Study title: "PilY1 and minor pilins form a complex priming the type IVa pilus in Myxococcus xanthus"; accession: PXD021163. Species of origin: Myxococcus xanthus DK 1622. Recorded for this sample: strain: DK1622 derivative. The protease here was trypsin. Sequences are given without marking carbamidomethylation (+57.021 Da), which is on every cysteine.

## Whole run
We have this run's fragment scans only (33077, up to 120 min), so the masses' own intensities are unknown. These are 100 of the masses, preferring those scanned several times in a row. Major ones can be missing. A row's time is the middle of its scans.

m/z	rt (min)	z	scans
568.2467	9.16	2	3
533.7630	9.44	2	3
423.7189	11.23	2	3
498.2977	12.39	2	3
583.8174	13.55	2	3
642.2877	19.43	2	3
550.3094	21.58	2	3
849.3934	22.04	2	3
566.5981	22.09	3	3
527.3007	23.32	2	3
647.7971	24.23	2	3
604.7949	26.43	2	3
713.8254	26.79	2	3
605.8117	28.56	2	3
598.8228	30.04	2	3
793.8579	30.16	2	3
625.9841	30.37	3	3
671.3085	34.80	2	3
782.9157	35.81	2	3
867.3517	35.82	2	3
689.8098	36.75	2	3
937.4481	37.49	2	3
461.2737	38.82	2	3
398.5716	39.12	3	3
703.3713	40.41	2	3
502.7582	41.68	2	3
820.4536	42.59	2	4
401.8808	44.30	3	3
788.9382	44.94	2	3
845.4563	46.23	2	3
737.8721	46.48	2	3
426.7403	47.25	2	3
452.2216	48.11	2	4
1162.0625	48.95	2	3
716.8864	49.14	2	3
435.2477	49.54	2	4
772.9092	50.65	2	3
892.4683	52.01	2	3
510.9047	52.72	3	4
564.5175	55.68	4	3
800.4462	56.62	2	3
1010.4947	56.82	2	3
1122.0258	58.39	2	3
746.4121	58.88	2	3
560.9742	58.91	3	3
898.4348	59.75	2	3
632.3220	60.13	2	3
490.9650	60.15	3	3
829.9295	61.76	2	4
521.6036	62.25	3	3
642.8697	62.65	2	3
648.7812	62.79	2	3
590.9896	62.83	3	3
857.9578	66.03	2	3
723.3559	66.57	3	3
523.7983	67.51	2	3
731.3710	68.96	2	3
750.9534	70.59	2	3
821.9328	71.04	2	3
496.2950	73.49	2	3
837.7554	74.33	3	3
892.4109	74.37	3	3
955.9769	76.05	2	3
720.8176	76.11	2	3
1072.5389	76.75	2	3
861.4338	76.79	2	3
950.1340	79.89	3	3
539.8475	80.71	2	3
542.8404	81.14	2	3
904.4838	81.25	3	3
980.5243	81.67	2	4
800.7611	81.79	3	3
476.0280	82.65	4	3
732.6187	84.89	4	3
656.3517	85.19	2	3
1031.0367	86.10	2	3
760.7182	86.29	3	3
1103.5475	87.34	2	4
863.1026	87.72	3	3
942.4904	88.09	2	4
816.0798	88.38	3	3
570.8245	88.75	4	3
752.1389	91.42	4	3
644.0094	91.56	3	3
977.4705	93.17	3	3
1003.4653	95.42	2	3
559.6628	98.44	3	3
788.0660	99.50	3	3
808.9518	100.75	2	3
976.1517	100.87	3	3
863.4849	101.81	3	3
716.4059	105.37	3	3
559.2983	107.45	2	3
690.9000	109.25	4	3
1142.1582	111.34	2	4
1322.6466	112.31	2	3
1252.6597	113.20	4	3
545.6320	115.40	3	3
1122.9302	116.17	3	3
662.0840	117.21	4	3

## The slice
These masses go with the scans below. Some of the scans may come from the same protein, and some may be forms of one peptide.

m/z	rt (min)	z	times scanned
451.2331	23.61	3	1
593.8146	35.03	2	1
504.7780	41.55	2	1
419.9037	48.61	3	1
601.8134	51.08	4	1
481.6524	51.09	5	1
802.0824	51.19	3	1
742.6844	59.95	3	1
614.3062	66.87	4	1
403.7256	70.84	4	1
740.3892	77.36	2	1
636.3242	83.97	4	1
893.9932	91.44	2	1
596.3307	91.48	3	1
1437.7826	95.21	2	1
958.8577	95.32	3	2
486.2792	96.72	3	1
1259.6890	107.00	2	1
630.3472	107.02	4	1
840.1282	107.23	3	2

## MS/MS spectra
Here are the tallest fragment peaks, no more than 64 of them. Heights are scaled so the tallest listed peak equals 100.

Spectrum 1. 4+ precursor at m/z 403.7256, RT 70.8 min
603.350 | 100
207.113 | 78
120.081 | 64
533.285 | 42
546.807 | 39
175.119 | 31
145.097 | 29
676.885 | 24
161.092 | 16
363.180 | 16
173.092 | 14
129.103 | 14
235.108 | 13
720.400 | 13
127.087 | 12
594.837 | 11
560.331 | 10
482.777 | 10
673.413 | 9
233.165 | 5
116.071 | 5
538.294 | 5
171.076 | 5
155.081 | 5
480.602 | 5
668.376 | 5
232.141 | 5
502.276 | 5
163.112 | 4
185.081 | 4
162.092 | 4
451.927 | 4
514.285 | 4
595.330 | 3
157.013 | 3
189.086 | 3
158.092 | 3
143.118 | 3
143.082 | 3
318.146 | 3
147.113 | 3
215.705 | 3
Assigned peaks:
175.119	y1
232.141	y2
363.180	y3
533.285	y5
482.777	y8 2+
546.807	y9 2+
603.350	y10 2+
676.885	y11 2+
720.400	y12 2+
480.602	y12 3+
514.285	y13 3+
173.092	b2
158.092	y1-NH3
538.294	y9-NH3 2+
594.837	y10-NH3 2+
668.376	y11-NH3 2+
155.081	b2-H2O
145.097	a2
161.092	int. TS-CO
171.076	int. TS-H2O
189.086	int. TS
207.113	int. SF-CO
235.108	int. SF
560.331	int. QRFK
120.081	imm(F)
Sequence: ATSFLQRFKGLMGR
Estimated confidence: almost certain, 99%
Close rivals: none
From: DUF192 domain-containing protein (MXAN_2045, Q1DAP9)

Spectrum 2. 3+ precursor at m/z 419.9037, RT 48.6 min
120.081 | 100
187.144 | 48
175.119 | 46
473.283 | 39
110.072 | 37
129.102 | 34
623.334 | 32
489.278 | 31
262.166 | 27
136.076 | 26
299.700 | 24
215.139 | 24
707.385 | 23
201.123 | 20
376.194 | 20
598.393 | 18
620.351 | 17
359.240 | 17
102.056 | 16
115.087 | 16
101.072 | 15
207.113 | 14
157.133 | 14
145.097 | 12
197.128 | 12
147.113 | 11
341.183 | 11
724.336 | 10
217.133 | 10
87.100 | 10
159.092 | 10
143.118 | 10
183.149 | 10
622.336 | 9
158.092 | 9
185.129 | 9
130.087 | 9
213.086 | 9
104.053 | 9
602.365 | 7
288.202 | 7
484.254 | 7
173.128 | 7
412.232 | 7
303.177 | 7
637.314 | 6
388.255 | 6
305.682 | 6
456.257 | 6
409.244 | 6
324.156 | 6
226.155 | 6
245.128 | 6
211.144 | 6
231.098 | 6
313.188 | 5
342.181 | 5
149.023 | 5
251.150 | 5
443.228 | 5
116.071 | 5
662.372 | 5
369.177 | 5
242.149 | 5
Assigned peaks:
175.119	y1
288.202	y2
359.240	y3
473.283	y4
620.351	y5
707.385	y6
226.155	b2
341.183	b3
158.092	y1-NH3
456.257	y4-NH3
324.156	b3-NH3
313.188	a3
120.081	imm(F)
Sequence: PKDPLSFNAIR
Estimated confidence: highly likely, 90%
Close rivals: none

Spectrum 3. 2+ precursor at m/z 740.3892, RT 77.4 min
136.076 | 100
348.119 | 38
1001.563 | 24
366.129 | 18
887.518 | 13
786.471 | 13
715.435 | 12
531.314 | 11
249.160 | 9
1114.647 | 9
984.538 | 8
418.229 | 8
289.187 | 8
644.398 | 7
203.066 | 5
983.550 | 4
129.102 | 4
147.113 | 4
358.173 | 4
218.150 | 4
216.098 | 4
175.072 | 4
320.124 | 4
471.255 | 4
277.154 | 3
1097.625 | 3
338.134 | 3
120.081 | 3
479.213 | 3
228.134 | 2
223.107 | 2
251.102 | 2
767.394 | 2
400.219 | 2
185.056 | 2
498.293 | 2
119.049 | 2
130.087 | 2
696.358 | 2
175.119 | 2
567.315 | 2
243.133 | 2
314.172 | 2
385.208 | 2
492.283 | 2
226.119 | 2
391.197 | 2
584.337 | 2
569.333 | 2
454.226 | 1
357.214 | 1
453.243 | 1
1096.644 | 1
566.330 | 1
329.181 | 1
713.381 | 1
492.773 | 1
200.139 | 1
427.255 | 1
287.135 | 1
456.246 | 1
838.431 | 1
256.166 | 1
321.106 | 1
Assigned peaks:
147.113	y1
218.150	y2
289.187	y3
418.229	y4
531.314	y5
644.398	y6
715.435	y7
786.471	y8
887.518	y9
1001.563	y10
1114.647	y11
203.066	b2
366.129	b3
479.213	b4
129.102	y1-H2O
130.087	y1-NH3
200.139	y2-H2O
400.219	y4-H2O
983.550	y10-H2O
984.538	y10-NH3
492.283	y10-H2O 2+
492.773	y10-NH3 2+
1096.644	y11-H2O
1097.625	y11-NH3
185.056	b2-H2O
348.119	b3-H2O
175.072	a2
338.134	a3
216.098	int. NT
223.107	int. SY-CO
228.134	int. LN
243.133	int. LE
249.160	int. YL-CO
251.102	int. SY
256.166	int. AAI
277.154	int. YL
287.135	int. NTA
314.172	int. LEA
329.181	int. LNT
357.214	int. TAAI
358.173	int. NTAA
385.208	int. LEAA
391.197	int. YLN
427.255	int. AILE
136.076	imm(Y)
Sequence: DSYLNTAAILEAAK
Estimated confidence: almost certain, 99%
Close rivals: none
From: Biotin carboxylase (mxan5595, Q1A7N2)

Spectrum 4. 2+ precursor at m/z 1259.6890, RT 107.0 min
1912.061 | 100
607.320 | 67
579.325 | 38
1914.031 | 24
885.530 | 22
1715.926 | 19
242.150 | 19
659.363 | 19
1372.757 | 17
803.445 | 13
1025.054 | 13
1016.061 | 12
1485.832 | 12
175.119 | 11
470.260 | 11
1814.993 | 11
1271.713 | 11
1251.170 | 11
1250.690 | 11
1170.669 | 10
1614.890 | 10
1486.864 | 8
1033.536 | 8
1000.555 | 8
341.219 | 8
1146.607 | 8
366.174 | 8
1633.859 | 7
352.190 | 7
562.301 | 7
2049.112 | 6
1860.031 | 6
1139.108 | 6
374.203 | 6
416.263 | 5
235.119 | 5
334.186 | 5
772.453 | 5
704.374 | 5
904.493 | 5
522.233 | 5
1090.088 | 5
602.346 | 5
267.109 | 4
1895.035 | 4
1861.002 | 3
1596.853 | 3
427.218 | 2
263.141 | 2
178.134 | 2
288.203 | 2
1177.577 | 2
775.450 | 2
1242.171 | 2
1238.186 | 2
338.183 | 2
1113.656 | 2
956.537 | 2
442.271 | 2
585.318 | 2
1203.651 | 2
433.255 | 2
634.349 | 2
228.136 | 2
Assigned peaks:
175.119	y1
288.203	y2
416.263	y3
602.346	y4
659.363	y5
772.453	y6
885.530	y7
1000.555	y8
1113.656	y9
1170.669	y10
1271.713	y11
1372.757	y12
1485.832	y13
1614.890	y14
1715.926	y15
1814.993	y16
1912.061	y17
956.537	y17 2+
2049.112	y18
1025.054	y18 2+
1139.108	y20 2+
242.150	b2
341.219	b3
470.260	b4
607.320	b5
704.374	b6
803.445	b7
904.493	b8
1033.536	b9
1146.607	b10
1633.859	b15
1860.031	b17
585.318	y4-NH3
1596.853	y14-H2O
1895.035	y17-NH3
1016.061	y18-H2O 2+
579.325	a5
775.450	a7
1250.690	parent-H2O 2+
1251.170	parent-NH3 2+
228.136	int. QV
235.119	int. HP
267.109	int. EH
334.186	int. HPV
427.218	int. PVTE
Sequence: LQVEHPVTELTTGLDLIGWQLR
Estimated confidence: almost certain, 99%
Close rivals: none
From: Biotin carboxylase (mxan5595, Q1A7N2)

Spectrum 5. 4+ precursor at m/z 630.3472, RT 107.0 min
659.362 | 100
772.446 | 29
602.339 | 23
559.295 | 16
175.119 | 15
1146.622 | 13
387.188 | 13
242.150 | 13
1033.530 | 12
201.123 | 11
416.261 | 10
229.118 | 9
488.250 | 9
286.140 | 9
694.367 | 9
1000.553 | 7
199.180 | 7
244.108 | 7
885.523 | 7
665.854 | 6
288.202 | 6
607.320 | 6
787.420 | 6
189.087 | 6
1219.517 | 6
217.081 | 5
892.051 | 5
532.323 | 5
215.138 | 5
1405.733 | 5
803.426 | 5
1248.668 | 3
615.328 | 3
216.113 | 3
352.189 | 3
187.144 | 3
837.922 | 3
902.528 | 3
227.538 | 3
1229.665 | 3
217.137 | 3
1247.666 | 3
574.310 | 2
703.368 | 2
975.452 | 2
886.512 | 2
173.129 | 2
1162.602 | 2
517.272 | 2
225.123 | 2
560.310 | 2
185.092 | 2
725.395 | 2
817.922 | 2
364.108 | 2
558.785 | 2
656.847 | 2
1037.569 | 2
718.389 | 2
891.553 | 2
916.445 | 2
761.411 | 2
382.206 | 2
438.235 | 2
The same neutral mass as scan 4, in a different charge state and at about the same time. The peaks in common include scan 4's y1, y2, y3, y4, y5, y6, y7 and y8.
Assigned peaks:
175.119	y1
288.202	y2
416.261	y3
602.339	y4
659.362	y5
772.446	y6
885.523	y7
1000.553	y8
242.150	b2
607.320	b5
1033.530	b9
517.272	b9 2+
1146.622	b10
1247.666	b11
1405.733	b13
703.368	b13 2+
225.123	b2-NH3
615.328	b11-H2O 2+
665.854	b12-H2O 2+
694.367	b13-H2O 2+
173.129	int. VT-CO
187.144	int. LT-CO
201.123	int. VT
215.138	int. LT
216.113	int. GW-CO
229.118	int. VE
244.108	int. GW
286.140	int. GLD
387.188	int. TGLD
1248.668	b11 isotope
Sequence: LQVEHPVTELTTGLDLIGWQLR
Estimated confidence: almost certain, 99%
Close rivals: none
From: Biotin carboxylase (mxan5595, Q1A7N2)

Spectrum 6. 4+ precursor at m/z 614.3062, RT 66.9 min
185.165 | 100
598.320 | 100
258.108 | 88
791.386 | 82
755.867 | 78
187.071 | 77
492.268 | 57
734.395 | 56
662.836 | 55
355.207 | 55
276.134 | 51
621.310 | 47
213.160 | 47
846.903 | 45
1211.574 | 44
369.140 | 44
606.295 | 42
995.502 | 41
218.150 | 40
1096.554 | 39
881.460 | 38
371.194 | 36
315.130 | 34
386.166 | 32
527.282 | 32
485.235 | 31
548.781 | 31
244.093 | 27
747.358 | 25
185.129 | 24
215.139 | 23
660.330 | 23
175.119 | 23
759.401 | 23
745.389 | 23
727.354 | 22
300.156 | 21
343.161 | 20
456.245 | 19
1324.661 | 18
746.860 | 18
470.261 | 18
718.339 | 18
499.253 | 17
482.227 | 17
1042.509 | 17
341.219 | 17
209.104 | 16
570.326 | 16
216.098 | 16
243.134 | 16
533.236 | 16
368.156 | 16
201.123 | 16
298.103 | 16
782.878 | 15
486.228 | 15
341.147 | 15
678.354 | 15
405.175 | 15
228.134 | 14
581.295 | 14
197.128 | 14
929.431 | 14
Assigned peaks:
218.150	y2
355.207	y3
492.268	y4
621.310	y5
734.395	y6
881.460	y7
995.502	y8
1096.554	y9
548.781	y9 2+
1211.574	y10
606.295	y10 2+
1324.661	y11
662.836	y11 2+
727.354	y12 2+
755.867	y13 2+
791.386	y14 2+
213.160	b2
341.219	b3
456.245	b4
527.282	b5
598.320	b6
745.389	b7
201.123	y2-NH3
746.860	y13-H2O 2+
747.358	y13-NH3 2+
782.878	y14-NH3 2+
846.903	y15-NH3 2+
581.295	b6-NH3
185.165	a2
570.326	a6
187.071	int. DA
209.104	int. HA
215.139	int. EL-CO
216.098	int. TN
228.134	int. VQ
243.134	int. EL
244.093	int. QD
258.108	int. DAA
276.134	int. FQ
300.156	int. GEL
315.130	int. QDA
343.161	int. VQD
371.194	int. AGEL
386.166	int. QDAA
405.175	int. DAAF
Sequence: IVQDAAFQAGELDTNFLEHHAK
Estimated confidence: almost certain, 99%
Close rivals: none
From: Biotin carboxylase (mxan5595, Q1A7N2)

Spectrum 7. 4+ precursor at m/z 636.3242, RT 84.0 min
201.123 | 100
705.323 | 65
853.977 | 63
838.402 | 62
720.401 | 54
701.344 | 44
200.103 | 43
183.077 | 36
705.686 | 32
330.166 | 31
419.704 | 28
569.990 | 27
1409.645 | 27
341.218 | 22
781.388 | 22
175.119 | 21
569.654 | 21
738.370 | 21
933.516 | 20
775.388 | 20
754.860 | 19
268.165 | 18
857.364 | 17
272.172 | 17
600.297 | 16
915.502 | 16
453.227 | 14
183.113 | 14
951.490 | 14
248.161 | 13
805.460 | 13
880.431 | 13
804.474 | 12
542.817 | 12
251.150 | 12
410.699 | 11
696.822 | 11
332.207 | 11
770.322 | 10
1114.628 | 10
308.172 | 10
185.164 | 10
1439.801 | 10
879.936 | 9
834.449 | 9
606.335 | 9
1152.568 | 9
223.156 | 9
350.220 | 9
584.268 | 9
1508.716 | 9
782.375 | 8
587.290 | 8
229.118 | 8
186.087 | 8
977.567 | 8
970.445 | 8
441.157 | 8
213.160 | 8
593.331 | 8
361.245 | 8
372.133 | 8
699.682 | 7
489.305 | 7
Assigned peaks:
175.119	y1
453.227	y3
600.297	y4
701.344	y5
838.402	y6
419.704	y6 2+
951.490	y7
1152.568	y9
1409.645	y11
705.323	y11 2+
1508.716	y12
754.860	y12 2+
879.936	y14 2+
738.370	y19 3+
781.388	y20 3+
201.123	b2
330.166	b3
410.699	y6-H2O 2+
183.113	b2-H2O
185.164	int. IV-CO
186.087	int. GQ
213.160	int. IV
223.156	int. LH-CO
229.118	int. EV
251.150	int. LH
308.172	int. GLH
350.220	int. HIV
372.133	int. PCN
880.431	y14 2+ isotope
Sequence: SLEVGQGLHIVPCNSIHTFFMR
Estimated confidence: almost certain, 99%
Close rivals: none
From: DUF192 domain-containing protein (MXAN_2045, Q1DAP9)

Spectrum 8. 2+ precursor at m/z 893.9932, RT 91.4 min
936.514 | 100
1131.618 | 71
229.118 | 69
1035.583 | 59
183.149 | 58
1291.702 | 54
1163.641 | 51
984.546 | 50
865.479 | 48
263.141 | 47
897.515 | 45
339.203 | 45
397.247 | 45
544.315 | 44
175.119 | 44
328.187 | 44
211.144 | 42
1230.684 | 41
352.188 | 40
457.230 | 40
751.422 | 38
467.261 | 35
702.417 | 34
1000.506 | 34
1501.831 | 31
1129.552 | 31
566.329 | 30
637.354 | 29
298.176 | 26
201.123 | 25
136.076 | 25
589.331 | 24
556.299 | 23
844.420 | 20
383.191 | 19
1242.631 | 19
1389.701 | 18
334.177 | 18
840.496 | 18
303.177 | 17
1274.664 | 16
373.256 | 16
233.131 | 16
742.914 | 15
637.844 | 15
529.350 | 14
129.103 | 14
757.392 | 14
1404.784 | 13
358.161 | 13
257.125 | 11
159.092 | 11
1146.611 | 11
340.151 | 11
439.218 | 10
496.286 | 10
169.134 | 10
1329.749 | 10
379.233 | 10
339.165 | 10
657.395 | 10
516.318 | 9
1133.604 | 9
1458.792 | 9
Assigned peaks:
175.119	y1
373.256	y3
589.331	y5
702.417	y6
865.479	y7
936.514	y8
1035.583	y9
1163.641	y10
1291.702	y11
1404.784	y12
1501.831	y13
751.422	y13 2+
383.191	b4
1146.611	y10-NH3
1274.664	y11-NH3
637.354	y11-H2O 2+
637.844	y11-NH3 2+
742.914	y13-NH3 2+
334.177	int. VAY
339.203	int. PIQ
467.261	int. PIQQ
566.329	int. PIQQV
136.076	imm(Y)
Sequence: ADVPIQQVAYLTDVVR
Estimated confidence: almost certain, 99%
Close rivals: none
From: Uncharacterized protein (MXAN_4284, Q1D4G4)
Probably mixed in: VEVEVVFSGPVDIAAVR [z=2] - b2 229.118, b3 328.187, b4 457.230, b5 556.299, y8 840.496, y9 897.515, y10 984.546, y11 1131.618, y12 1230.684, y13 1329.749, y14 1458.792

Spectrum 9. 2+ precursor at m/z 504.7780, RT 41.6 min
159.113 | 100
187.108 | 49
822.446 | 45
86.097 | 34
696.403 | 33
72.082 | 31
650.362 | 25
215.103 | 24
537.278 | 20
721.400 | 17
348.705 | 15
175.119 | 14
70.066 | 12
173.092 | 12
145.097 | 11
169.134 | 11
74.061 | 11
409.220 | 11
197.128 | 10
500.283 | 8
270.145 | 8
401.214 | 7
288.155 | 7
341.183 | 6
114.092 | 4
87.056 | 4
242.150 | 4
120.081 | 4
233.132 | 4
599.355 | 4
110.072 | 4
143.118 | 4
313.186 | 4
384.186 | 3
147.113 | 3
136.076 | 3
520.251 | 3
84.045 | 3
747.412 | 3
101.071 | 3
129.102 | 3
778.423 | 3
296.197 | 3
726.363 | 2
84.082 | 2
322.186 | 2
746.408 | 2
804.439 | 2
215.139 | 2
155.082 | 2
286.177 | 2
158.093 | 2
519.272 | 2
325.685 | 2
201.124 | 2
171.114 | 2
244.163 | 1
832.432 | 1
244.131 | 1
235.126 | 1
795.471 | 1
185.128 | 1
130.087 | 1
Assigned peaks:
175.119	y1
322.186	y2
409.220	y3
537.278	y4
650.362	y5
325.685	y5 2+
721.400	y6
822.446	y7
187.108	b2
288.155	b3
158.093	y1-NH3
519.272	y4-H2O
520.251	y4-NH3
804.439	y7-H2O
270.145	b3-H2O
341.183	b4-H2O
159.113	a2
145.097	int. TA-CO
155.082	int. TA-H2O
173.092	int. TA
185.128	int. AL
201.124	int. VT
242.150	int. LQ
286.177	int. TAL
313.186	int. ALQ
72.082	imm(V)
74.061	imm(T)
84.045	imm(Q-NH3)
86.097	imm(L/I)
101.071	imm(Q)
120.081	imm(F)
Sequence: SVTALQSFR
Estimated confidence: almost certain, 99%
Close rivals: none
From: Biotin carboxylase (mxan5595, Q1A7N2)

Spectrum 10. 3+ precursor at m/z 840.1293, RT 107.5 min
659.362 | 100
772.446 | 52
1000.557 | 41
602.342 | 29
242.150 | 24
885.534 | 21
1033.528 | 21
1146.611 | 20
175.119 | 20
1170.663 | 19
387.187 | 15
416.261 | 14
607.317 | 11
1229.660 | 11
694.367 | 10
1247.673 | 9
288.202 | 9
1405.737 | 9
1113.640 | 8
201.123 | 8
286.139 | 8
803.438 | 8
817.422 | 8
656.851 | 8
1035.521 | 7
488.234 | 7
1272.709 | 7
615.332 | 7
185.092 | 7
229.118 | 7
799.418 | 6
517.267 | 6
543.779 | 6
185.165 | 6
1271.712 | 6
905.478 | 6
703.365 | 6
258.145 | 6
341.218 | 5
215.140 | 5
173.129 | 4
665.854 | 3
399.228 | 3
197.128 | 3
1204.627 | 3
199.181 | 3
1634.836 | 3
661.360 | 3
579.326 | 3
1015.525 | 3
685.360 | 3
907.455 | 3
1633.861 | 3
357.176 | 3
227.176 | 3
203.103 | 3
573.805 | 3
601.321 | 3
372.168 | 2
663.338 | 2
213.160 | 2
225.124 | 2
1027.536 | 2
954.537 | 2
The same neutral mass as scan 4, in a different charge state and at about the same time. The peaks in common include scan 4's y4, y5, y6, y7, y8, y9, y10 and y11.
Assigned peaks:
175.119	y1
288.202	y2
416.261	y3
602.342	y4
659.362	y5
772.446	y6
885.534	y7
1000.557	y8
1113.640	y9
1170.663	y10
1271.712	y11
242.150	b2
341.218	b3
607.317	b5
803.438	b7
1033.528	b9
517.267	b9 2+
1146.611	b10
573.805	b10 2+
1247.673	b11
1405.737	b13
703.365	b13 2+
1633.861	b15
817.422	b15 2+
399.228	y3-NH3
225.124	b2-NH3
1015.525	b9-H2O
1229.660	b11-H2O
615.332	b11-H2O 2+
665.854	b12-H2O 2+
694.367	b13-H2O 2+
579.326	a5
173.129	int. VT-CO
185.092	int. TT-H2O
197.128	int. PV
199.181	int. LI-CO
201.123	int. VT
203.103	int. TT
215.140	int. LT
227.176	int. LI
229.118	int. VE
286.139	int. GLD
357.176	int. QVE
372.168	int. GWQ
387.187	int. TGLD
1272.709	y11 isotope
Sequence: LQVEHPVTELTTGLDLIGWQLR
Estimated confidence: almost certain, 99%
Close rivals: none
From: Biotin carboxylase (mxan5595, Q1A7N2)

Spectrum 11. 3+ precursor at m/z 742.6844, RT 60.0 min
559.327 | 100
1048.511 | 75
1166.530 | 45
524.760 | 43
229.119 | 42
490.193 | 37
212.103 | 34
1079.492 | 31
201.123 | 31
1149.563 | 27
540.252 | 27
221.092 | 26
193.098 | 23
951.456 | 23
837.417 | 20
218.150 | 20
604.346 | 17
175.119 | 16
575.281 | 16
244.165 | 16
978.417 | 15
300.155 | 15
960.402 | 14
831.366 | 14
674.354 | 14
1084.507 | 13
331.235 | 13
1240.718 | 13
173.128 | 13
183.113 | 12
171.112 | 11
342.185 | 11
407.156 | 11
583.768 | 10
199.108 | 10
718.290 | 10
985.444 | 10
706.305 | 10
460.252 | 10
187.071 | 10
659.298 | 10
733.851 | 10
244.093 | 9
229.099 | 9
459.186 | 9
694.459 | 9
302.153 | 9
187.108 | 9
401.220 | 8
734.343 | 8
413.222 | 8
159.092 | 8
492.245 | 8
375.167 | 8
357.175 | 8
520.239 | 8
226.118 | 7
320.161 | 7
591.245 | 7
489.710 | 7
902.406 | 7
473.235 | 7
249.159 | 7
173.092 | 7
Assigned peaks:
218.150	y2
331.235	y3
559.327	y5
674.354	y6
837.417	y7
951.456	y8
1048.511	y9
524.760	y9 2+
1149.563	y10
575.281	y10 2+
229.119	b2
300.155	b3
357.175	b4
520.239	b5
706.305	b7
978.417	b10
960.402	b10-H2O
201.123	a2
492.245	a5
171.112	int. TP-CO
187.071	int. DA
193.098	int. GY-CO
199.108	int. TP
212.103	int. PN
221.092	int. GY
229.099	int. PM
244.093	int. DAG
342.185	int. PMI
375.167	int. PNY
407.156	int. DAGY
413.222	int. PMIA
490.193	int. PNYD
718.290	int. PNYDPM
Sequence: LDAGYGEGNTVTPNYDPMIAK
Estimated confidence: almost certain, 99%
Close rivals: none
From: Biotin carboxylase (mxan5595, Q1A7N2)

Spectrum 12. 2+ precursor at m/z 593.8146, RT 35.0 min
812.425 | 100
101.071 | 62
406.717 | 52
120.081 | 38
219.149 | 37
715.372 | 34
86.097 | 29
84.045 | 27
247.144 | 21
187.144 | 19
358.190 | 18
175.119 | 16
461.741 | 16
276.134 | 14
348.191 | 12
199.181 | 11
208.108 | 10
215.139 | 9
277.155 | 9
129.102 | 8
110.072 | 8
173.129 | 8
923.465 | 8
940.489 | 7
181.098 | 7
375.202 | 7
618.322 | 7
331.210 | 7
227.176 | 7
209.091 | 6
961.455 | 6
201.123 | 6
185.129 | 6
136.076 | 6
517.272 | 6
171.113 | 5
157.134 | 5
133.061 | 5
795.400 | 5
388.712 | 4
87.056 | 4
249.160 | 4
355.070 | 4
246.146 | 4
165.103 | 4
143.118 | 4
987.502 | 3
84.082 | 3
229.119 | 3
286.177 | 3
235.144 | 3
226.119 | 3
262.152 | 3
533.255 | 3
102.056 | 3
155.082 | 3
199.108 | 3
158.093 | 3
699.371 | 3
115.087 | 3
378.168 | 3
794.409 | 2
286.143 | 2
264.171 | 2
Assigned peaks:
175.119	y1
331.210	y3
517.272	y5
618.322	y6
715.372	y7
358.190	y7 2+
812.425	y8
406.717	y8 2+
940.489	y9
247.144	b2
375.202	b3
158.093	y1-NH3
794.409	y8-H2O
795.400	y8-NH3
923.465	y9-NH3
461.741	y9-H2O 2+
219.149	a2
171.113	int. PT-CO
181.098	int. PT-H2O
199.108	int. PT
226.119	int. QP
276.134	int. FQ
84.045	imm(E-H2O)
101.071	imm(Q)
102.056	imm(E)
120.081	imm(F)
Sequence: VFQPPTGEGVR
Estimated confidence: almost certain, 99%
Close rivals: none
From: Biotin carboxylase (mxan5595, Q1A7N2)

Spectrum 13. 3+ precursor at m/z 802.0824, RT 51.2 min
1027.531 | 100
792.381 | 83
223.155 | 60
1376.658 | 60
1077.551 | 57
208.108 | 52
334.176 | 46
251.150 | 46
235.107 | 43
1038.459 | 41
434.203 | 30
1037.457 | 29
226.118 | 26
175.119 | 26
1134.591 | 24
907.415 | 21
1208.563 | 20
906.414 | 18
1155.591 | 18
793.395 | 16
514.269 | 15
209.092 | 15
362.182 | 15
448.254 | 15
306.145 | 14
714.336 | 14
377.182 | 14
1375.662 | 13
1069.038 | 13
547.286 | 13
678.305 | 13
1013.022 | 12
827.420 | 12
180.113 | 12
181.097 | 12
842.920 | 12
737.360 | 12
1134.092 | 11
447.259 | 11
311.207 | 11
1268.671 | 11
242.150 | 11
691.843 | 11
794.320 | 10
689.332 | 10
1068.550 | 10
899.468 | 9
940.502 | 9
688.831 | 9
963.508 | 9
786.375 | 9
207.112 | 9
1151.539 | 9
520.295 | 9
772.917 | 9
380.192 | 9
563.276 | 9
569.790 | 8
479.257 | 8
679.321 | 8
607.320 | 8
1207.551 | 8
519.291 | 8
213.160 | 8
Assigned peaks:
175.119	y1
714.336	y5
827.420	y6
940.502	y7
1077.551	y8
1134.591	y9
786.375	y13 2+
842.920	y14 2+
899.468	y15 2+
1013.022	y17 2+
1134.092	y19 2+
251.150	b2
380.192	b3
479.257	b4
607.320	b5
691.843	y11-NH3 2+
1068.550	y18-H2O 2+
1069.038	y18-NH3 2+
362.182	b3-H2O
223.155	a2
Sequence: HIEVQILGDQHGHLIHCLER
Estimated confidence: almost certain, 99%
Close rivals: none
From: Biotin carboxylase (mxan5595, Q1A7N2)
Probably mixed in: QPPAGIMLDDDSVSR [z=2] - b2 226.118, y4 448.254, y5 563.276, y6 678.305, y8 906.414, y9 1037.457

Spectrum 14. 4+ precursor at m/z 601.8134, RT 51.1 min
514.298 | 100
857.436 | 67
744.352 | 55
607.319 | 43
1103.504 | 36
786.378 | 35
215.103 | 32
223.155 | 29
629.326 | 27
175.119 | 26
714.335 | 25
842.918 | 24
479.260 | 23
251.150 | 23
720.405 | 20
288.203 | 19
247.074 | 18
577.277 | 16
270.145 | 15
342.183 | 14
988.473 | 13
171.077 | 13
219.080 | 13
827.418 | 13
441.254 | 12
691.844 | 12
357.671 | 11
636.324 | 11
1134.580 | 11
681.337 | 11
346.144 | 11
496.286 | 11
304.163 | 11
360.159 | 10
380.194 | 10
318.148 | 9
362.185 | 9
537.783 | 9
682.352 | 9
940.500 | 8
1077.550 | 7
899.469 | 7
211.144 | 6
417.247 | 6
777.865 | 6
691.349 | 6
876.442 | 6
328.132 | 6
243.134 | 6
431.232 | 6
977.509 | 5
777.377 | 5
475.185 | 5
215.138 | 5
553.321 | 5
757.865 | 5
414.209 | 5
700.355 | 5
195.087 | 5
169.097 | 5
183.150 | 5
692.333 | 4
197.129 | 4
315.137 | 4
Same neutral mass as scan 13, in a different charge state and at about the same time. Shared peaks include scan 13's y5, y6, y7, y8, y9, y13 2+, y14 2+ and y15 2+.
Assigned peaks:
175.119	y1
304.163	y2
417.247	y3
577.277	y4
714.335	y5
357.671	y5 2+
827.418	y6
414.209	y6 2+
940.500	y7
1077.550	y8
1134.580	y9
636.324	y10 2+
700.355	y11 2+
757.865	y12 2+
786.378	y13 2+
842.918	y14 2+
899.469	y15 2+
251.150	b2
380.194	b3
479.260	b4
607.319	b5
720.405	b6
691.349	y11-H2O 2+
691.844	y11-NH3 2+
777.377	y13-H2O 2+
777.865	y13-NH3 2+
362.185	b3-H2O
223.155	a2
195.087	int. HG
215.138	int. IE-CO
243.134	int. IE
Sequence: HIEVQILGDQHGHLIHCLER
Estimated confidence: almost certain, 99%
Close rivals: none
From: Biotin carboxylase (mxan5595, Q1A7N2)

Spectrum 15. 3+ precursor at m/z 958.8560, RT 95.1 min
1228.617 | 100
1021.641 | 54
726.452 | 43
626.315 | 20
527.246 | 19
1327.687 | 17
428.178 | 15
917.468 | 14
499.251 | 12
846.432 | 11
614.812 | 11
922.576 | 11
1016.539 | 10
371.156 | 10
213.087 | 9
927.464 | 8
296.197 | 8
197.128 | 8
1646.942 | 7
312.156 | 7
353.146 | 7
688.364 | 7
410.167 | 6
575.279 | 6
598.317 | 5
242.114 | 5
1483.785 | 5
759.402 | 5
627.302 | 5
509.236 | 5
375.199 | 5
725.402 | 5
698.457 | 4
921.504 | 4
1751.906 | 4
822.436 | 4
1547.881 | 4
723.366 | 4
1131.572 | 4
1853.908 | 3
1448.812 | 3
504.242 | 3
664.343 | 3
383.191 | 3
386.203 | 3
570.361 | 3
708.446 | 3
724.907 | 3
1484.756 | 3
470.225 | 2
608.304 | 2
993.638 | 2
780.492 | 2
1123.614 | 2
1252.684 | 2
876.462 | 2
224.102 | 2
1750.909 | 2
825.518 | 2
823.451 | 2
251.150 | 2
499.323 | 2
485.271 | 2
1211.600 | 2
Assigned peaks:
375.199	y3
504.242	y4
575.279	y5
688.364	y6
759.402	y7
846.432	y8
917.468	y9
1016.539	y10
1131.572	y11
1228.617	y12
614.812	y12 2+
1327.687	y13
664.343	y13 2+
1483.785	y15
1853.908	y19
927.464	y19 2+
499.323	b5
570.361	b6
726.452	b8
922.576	b10
1021.641	b11
1448.812	b16
724.907	b16 2+
1547.881	b17
1646.942	b18
1211.600	y12-NH3
708.446	b8-H2O
921.504	b20-NH3 2+
698.457	a8
197.128	int. VP
213.087	int. PD
224.102	int. PGS-H2O
242.114	int. PGS
296.197	int. VPV
312.156	int. VPD
371.156	int. PGSE
383.191	int. PDVA
428.178	int. PGSEG
470.225	int. PDVAS
527.246	int. PGSEGV
Sequence: KLVSAAGVPVVPGSEGVVPDVASALAEAER
Estimated confidence: almost certain, 99%
Close rivals: none
From: Biotin carboxylase (mxan5595, Q1A7N2)

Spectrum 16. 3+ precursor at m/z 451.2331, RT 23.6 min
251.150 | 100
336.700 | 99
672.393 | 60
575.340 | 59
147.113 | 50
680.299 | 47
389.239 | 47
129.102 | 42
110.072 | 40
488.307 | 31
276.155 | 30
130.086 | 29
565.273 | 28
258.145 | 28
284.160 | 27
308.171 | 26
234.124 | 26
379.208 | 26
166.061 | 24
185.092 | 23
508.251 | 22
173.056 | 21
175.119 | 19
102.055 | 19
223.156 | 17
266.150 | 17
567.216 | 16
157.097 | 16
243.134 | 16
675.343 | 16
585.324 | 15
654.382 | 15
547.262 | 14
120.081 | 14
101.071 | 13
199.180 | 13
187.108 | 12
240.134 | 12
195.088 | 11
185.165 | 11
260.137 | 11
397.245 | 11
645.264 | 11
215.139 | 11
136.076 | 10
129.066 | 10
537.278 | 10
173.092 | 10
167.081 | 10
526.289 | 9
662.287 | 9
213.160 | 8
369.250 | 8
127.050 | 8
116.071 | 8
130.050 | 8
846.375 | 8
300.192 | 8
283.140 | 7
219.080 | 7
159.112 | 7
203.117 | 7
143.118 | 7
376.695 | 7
Assigned peaks:
147.113	y1
276.155	y2
389.239	y3
488.307	y4
575.340	y5
672.393	y6
336.700	y6 2+
251.150	b2
308.171	b3
379.208	b4
508.251	b5
565.273	b6
283.140	b6 2+
680.299	b7
129.102	y1-H2O
130.086	y1-NH3
258.145	y2-H2O
654.382	y6-H2O
547.262	b6-H2O
662.287	b7-H2O
846.375	b9-H2O
223.156	a2
537.278	a6
101.071	int. GA-CO
129.066	int. GA
157.097	int. PS-CO
159.112	int. SV-CO
167.081	int. PS-H2O
173.056	int. GD
185.092	int. PS
185.165	int. VL-CO
187.108	int. SV
195.088	int. HG
213.160	int. VL
215.139	int. LE-CO
243.134	int. LE
266.150	int. PSV-H2O
284.160	int. PSV
300.192	int. SVL
397.245	int. PSVL
526.289	int. PSVLE
102.055	imm(E)
110.072	imm(H)
Sequence: LHGAEGDPSVLEK
Estimated confidence: almost certain, 99%
Close rivals: none
From: PH domain-containing protein (MXAN_6930, Q1CX30)

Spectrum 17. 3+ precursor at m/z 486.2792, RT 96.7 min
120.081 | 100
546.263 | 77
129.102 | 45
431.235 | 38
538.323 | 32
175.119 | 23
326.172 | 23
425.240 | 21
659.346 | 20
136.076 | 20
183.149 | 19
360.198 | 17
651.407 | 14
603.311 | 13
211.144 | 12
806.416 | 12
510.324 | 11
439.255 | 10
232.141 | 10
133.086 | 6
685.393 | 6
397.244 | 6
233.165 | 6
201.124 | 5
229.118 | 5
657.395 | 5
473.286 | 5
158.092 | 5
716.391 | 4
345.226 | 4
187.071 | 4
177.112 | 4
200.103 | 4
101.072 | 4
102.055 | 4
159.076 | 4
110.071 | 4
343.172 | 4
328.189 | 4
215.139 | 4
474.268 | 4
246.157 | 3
Assigned peaks:
175.119	y1
232.141	y2
360.198	y3
431.235	y4
546.263	y5
659.346	y6
806.416	y7
211.144	b2
439.255	b4
538.323	b5
651.407	b6
158.092	y1-NH3
343.172	y3-NH3
183.149	a2
510.324	a5
159.076	int. DA-CO
187.071	int. DA
200.103	int. AQ
201.124	int. ID-CO
229.118	int. ID
326.172	int. PID
328.189	int. IDV
425.240	int. PIDV
685.393	int. PIDVLF
101.072	imm(Q)
120.081	imm(F)
Sequence: IPIDVLFLDAQGR
Estimated confidence: almost certain, 99%
Close rivals: none
From: DUF192 domain-containing protein (MXAN_2045, Q1DAP9)

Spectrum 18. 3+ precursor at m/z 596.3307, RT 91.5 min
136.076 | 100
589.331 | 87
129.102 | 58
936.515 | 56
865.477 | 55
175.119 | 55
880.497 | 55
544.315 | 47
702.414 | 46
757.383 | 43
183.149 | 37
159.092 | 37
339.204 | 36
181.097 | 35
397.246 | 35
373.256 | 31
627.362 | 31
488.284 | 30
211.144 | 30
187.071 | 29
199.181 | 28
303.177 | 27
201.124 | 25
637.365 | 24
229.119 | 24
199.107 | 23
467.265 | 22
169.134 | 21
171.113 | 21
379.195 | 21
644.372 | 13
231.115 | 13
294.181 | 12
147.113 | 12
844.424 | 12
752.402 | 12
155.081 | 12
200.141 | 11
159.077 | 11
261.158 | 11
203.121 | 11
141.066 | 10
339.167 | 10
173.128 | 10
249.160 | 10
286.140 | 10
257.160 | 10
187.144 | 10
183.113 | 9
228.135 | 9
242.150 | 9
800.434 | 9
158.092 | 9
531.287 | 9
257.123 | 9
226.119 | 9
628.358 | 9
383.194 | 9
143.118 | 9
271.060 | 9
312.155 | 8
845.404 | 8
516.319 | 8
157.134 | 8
The same neutral mass as scan 8, at another charge and at about the same time. Shared peaks include scan 8's b4, y1, y3, y5, y6, y7 and y8.
Assigned peaks:
175.119	y1
373.256	y3
488.284	y4
589.331	y5
702.414	y6
865.477	y7
936.515	y8
187.071	b2
286.140	b3
383.194	b4
158.092	y1-NH3
257.160	y2-NH3
159.077	a2
312.155	int. DVP
339.204	int. PIQ
637.365	int. PIQQVA
136.076	imm(Y)
Sequence: ADVPIQQVAYLTDVVR
Estimated confidence: almost certain, 99%
Close rivals: none
From: Uncharacterized protein (MXAN_4284, Q1D4G4)

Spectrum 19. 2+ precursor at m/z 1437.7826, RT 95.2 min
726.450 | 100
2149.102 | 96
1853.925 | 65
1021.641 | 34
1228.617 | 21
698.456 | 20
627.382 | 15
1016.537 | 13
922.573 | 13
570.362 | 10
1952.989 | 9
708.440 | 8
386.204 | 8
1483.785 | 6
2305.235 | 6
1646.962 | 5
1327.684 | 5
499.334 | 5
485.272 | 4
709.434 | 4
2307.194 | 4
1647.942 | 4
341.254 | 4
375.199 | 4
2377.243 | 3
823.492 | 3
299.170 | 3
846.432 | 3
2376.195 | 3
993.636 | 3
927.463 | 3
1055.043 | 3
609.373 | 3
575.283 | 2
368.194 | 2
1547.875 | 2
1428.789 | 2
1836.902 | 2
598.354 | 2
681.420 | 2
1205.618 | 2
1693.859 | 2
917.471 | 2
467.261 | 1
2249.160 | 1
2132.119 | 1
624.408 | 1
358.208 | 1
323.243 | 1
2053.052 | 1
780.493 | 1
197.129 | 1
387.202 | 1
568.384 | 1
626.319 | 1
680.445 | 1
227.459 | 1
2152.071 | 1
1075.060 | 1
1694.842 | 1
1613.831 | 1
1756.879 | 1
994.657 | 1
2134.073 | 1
The same neutral mass as scan 15, at another charge and at about the same time. The peaks in common include that scan's y8, y9, y10, y12, y13, y15, y19 and y19 2+.
Assigned peaks:
375.199	y3
575.283	y5
846.432	y8
917.471	y9
1016.537	y10
1228.617	y12
1327.684	y13
1483.785	y15
1756.879	y18
1853.925	y19
927.463	y19 2+
1952.989	y20
2149.102	y22
1075.060	y22 2+
341.254	b3
570.362	b6
627.382	b7
726.450	b8
922.573	b10
1021.641	b11
1547.875	b17
1646.962	b18
1836.902	y19-NH3
323.243	b3-H2O
609.373	b7-H2O
708.440	b8-H2O
709.434	b8-NH3
698.456	a8
1428.789	parent-H2O 2+
197.129	int. VP
299.170	int. AAGV
Sequence: KLVSAAGVPVVPGSEGVVPDVASALAEAER
Estimated confidence: almost certain, 99%
Close rivals: none
From: Biotin carboxylase (mxan5595, Q1A7N2)

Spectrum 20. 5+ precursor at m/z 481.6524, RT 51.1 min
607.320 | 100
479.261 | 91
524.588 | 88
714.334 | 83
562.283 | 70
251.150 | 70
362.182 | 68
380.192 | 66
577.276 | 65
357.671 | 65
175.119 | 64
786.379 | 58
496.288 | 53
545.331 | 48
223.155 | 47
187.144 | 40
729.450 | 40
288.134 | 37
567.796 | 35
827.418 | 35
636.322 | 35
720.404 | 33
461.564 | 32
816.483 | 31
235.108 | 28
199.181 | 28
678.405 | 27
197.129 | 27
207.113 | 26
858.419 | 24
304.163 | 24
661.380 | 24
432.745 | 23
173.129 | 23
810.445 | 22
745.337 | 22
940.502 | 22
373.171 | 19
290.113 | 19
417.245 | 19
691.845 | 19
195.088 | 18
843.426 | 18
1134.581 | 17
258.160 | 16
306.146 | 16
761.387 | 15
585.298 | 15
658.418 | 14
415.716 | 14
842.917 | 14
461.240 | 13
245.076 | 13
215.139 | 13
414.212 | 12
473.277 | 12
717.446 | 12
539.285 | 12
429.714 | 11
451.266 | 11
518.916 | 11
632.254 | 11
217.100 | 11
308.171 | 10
Same neutral mass as scan 13, in a different charge state and at about the same time. Shared peaks include that scan's b5, y1, y5, y6, y7, y9, y13 2+ and y14 2+.
Assigned peaks:
175.119	y1
304.163	y2
417.245	y3
577.276	y4
714.334	y5
357.671	y5 2+
827.418	y6
414.212	y6 2+
940.502	y7
539.285	y8 2+
1134.581	y9
567.796	y9 2+
636.322	y10 2+
786.379	y13 2+
524.588	y13 3+
842.917	y14 2+
562.283	y14 3+
251.150	b2
380.192	b3
479.261	b4
607.320	b5
720.404	b6
691.845	y11-NH3 2+
362.182	b3-H2O
223.155	a2
451.266	a4
195.088	int. HG
308.171	int. GHL
843.426	y14 2+ isotope
Sequence: HIEVQILGDQHGHLIHCLER
Estimated confidence: almost certain, 99%
Close rivals: none
From: Biotin carboxylase (mxan5595, Q1A7N2)

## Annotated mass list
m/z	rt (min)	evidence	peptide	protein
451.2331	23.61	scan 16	LHGAEGDPSVLEK	PH domain-containing protein (Q1CX30)
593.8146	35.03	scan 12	VFQPPTGEGVR	Biotin carboxylase (Q1A7N2)
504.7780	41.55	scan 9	SVTALQSFR	Biotin carboxylase (Q1A7N2)
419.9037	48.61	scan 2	PKDPLSFNAIR	-
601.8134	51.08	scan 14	HIEVQILGDQHGHLIHCLER	Biotin carboxylase (Q1A7N2)
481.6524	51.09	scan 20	HIEVQILGDQHGHLIHCLER	Biotin carboxylase (Q1A7N2)
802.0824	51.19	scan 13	HIEVQILGDQHGHLIHCLER	Biotin carboxylase (Q1A7N2)
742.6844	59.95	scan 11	LDAGYGEGNTVTPNYDPMIAK	Biotin carboxylase (Q1A7N2)
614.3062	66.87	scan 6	IVQDAAFQAGELDTNFLEHHAK	Biotin carboxylase (Q1A7N2)
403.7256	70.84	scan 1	ATSFLQRFKGLMGR	DUF192 domain-containing protein (Q1DAP9)
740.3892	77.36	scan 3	DSYLNTAAILEAAK	Biotin carboxylase (Q1A7N2)
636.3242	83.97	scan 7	SLEVGQGLHIVPCNSIHTFFMR	DUF192 domain-containing protein (Q1DAP9)
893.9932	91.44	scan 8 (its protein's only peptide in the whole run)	ADVPIQQVAYLTDVVR	Uncharacterized protein (Q1D4G4) (rests on one peptide)
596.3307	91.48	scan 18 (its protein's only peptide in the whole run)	ADVPIQQVAYLTDVVR	Uncharacterized protein (Q1D4G4) (rests on one peptide)
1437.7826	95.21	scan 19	KLVSAAGVPVVPGSEGVVPDVASALAEAER	Biotin carboxylase (Q1A7N2)
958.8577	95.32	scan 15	KLVSAAGVPVVPGSEGVVPDVASALAEAER	Biotin carboxylase (Q1A7N2)
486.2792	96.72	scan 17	IPIDVLFLDAQGR	DUF192 domain-containing protein (Q1DAP9)
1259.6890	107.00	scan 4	LQVEHPVTELTTGLDLIGWQLR	Biotin carboxylase (Q1A7N2)
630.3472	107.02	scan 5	LQVEHPVTELTTGLDLIGWQLR	Biotin carboxylase (Q1A7N2)
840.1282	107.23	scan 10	LQVEHPVTELTTGLDLIGWQLR	Biotin carboxylase (Q1A7N2)

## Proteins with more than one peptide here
- Scans 1, 7 and 17: 3 peptides of DUF192 domain-containing protein (MXAN_2045, Q1DAP9). These scans cover residues 21-34 and 36-70 of its 118 residues.
- Scans 3, 4, 5, 6, 9, 10, 11, 12, 13, 14, 15, 19 and 20: 8 peptides of Biotin carboxylase (mxan5595, Q1A7N2). These scans cover residues 80-93, 143-172, 230-249, 318-339, 381-412, 427-435 and 449-470 of its 472 residues.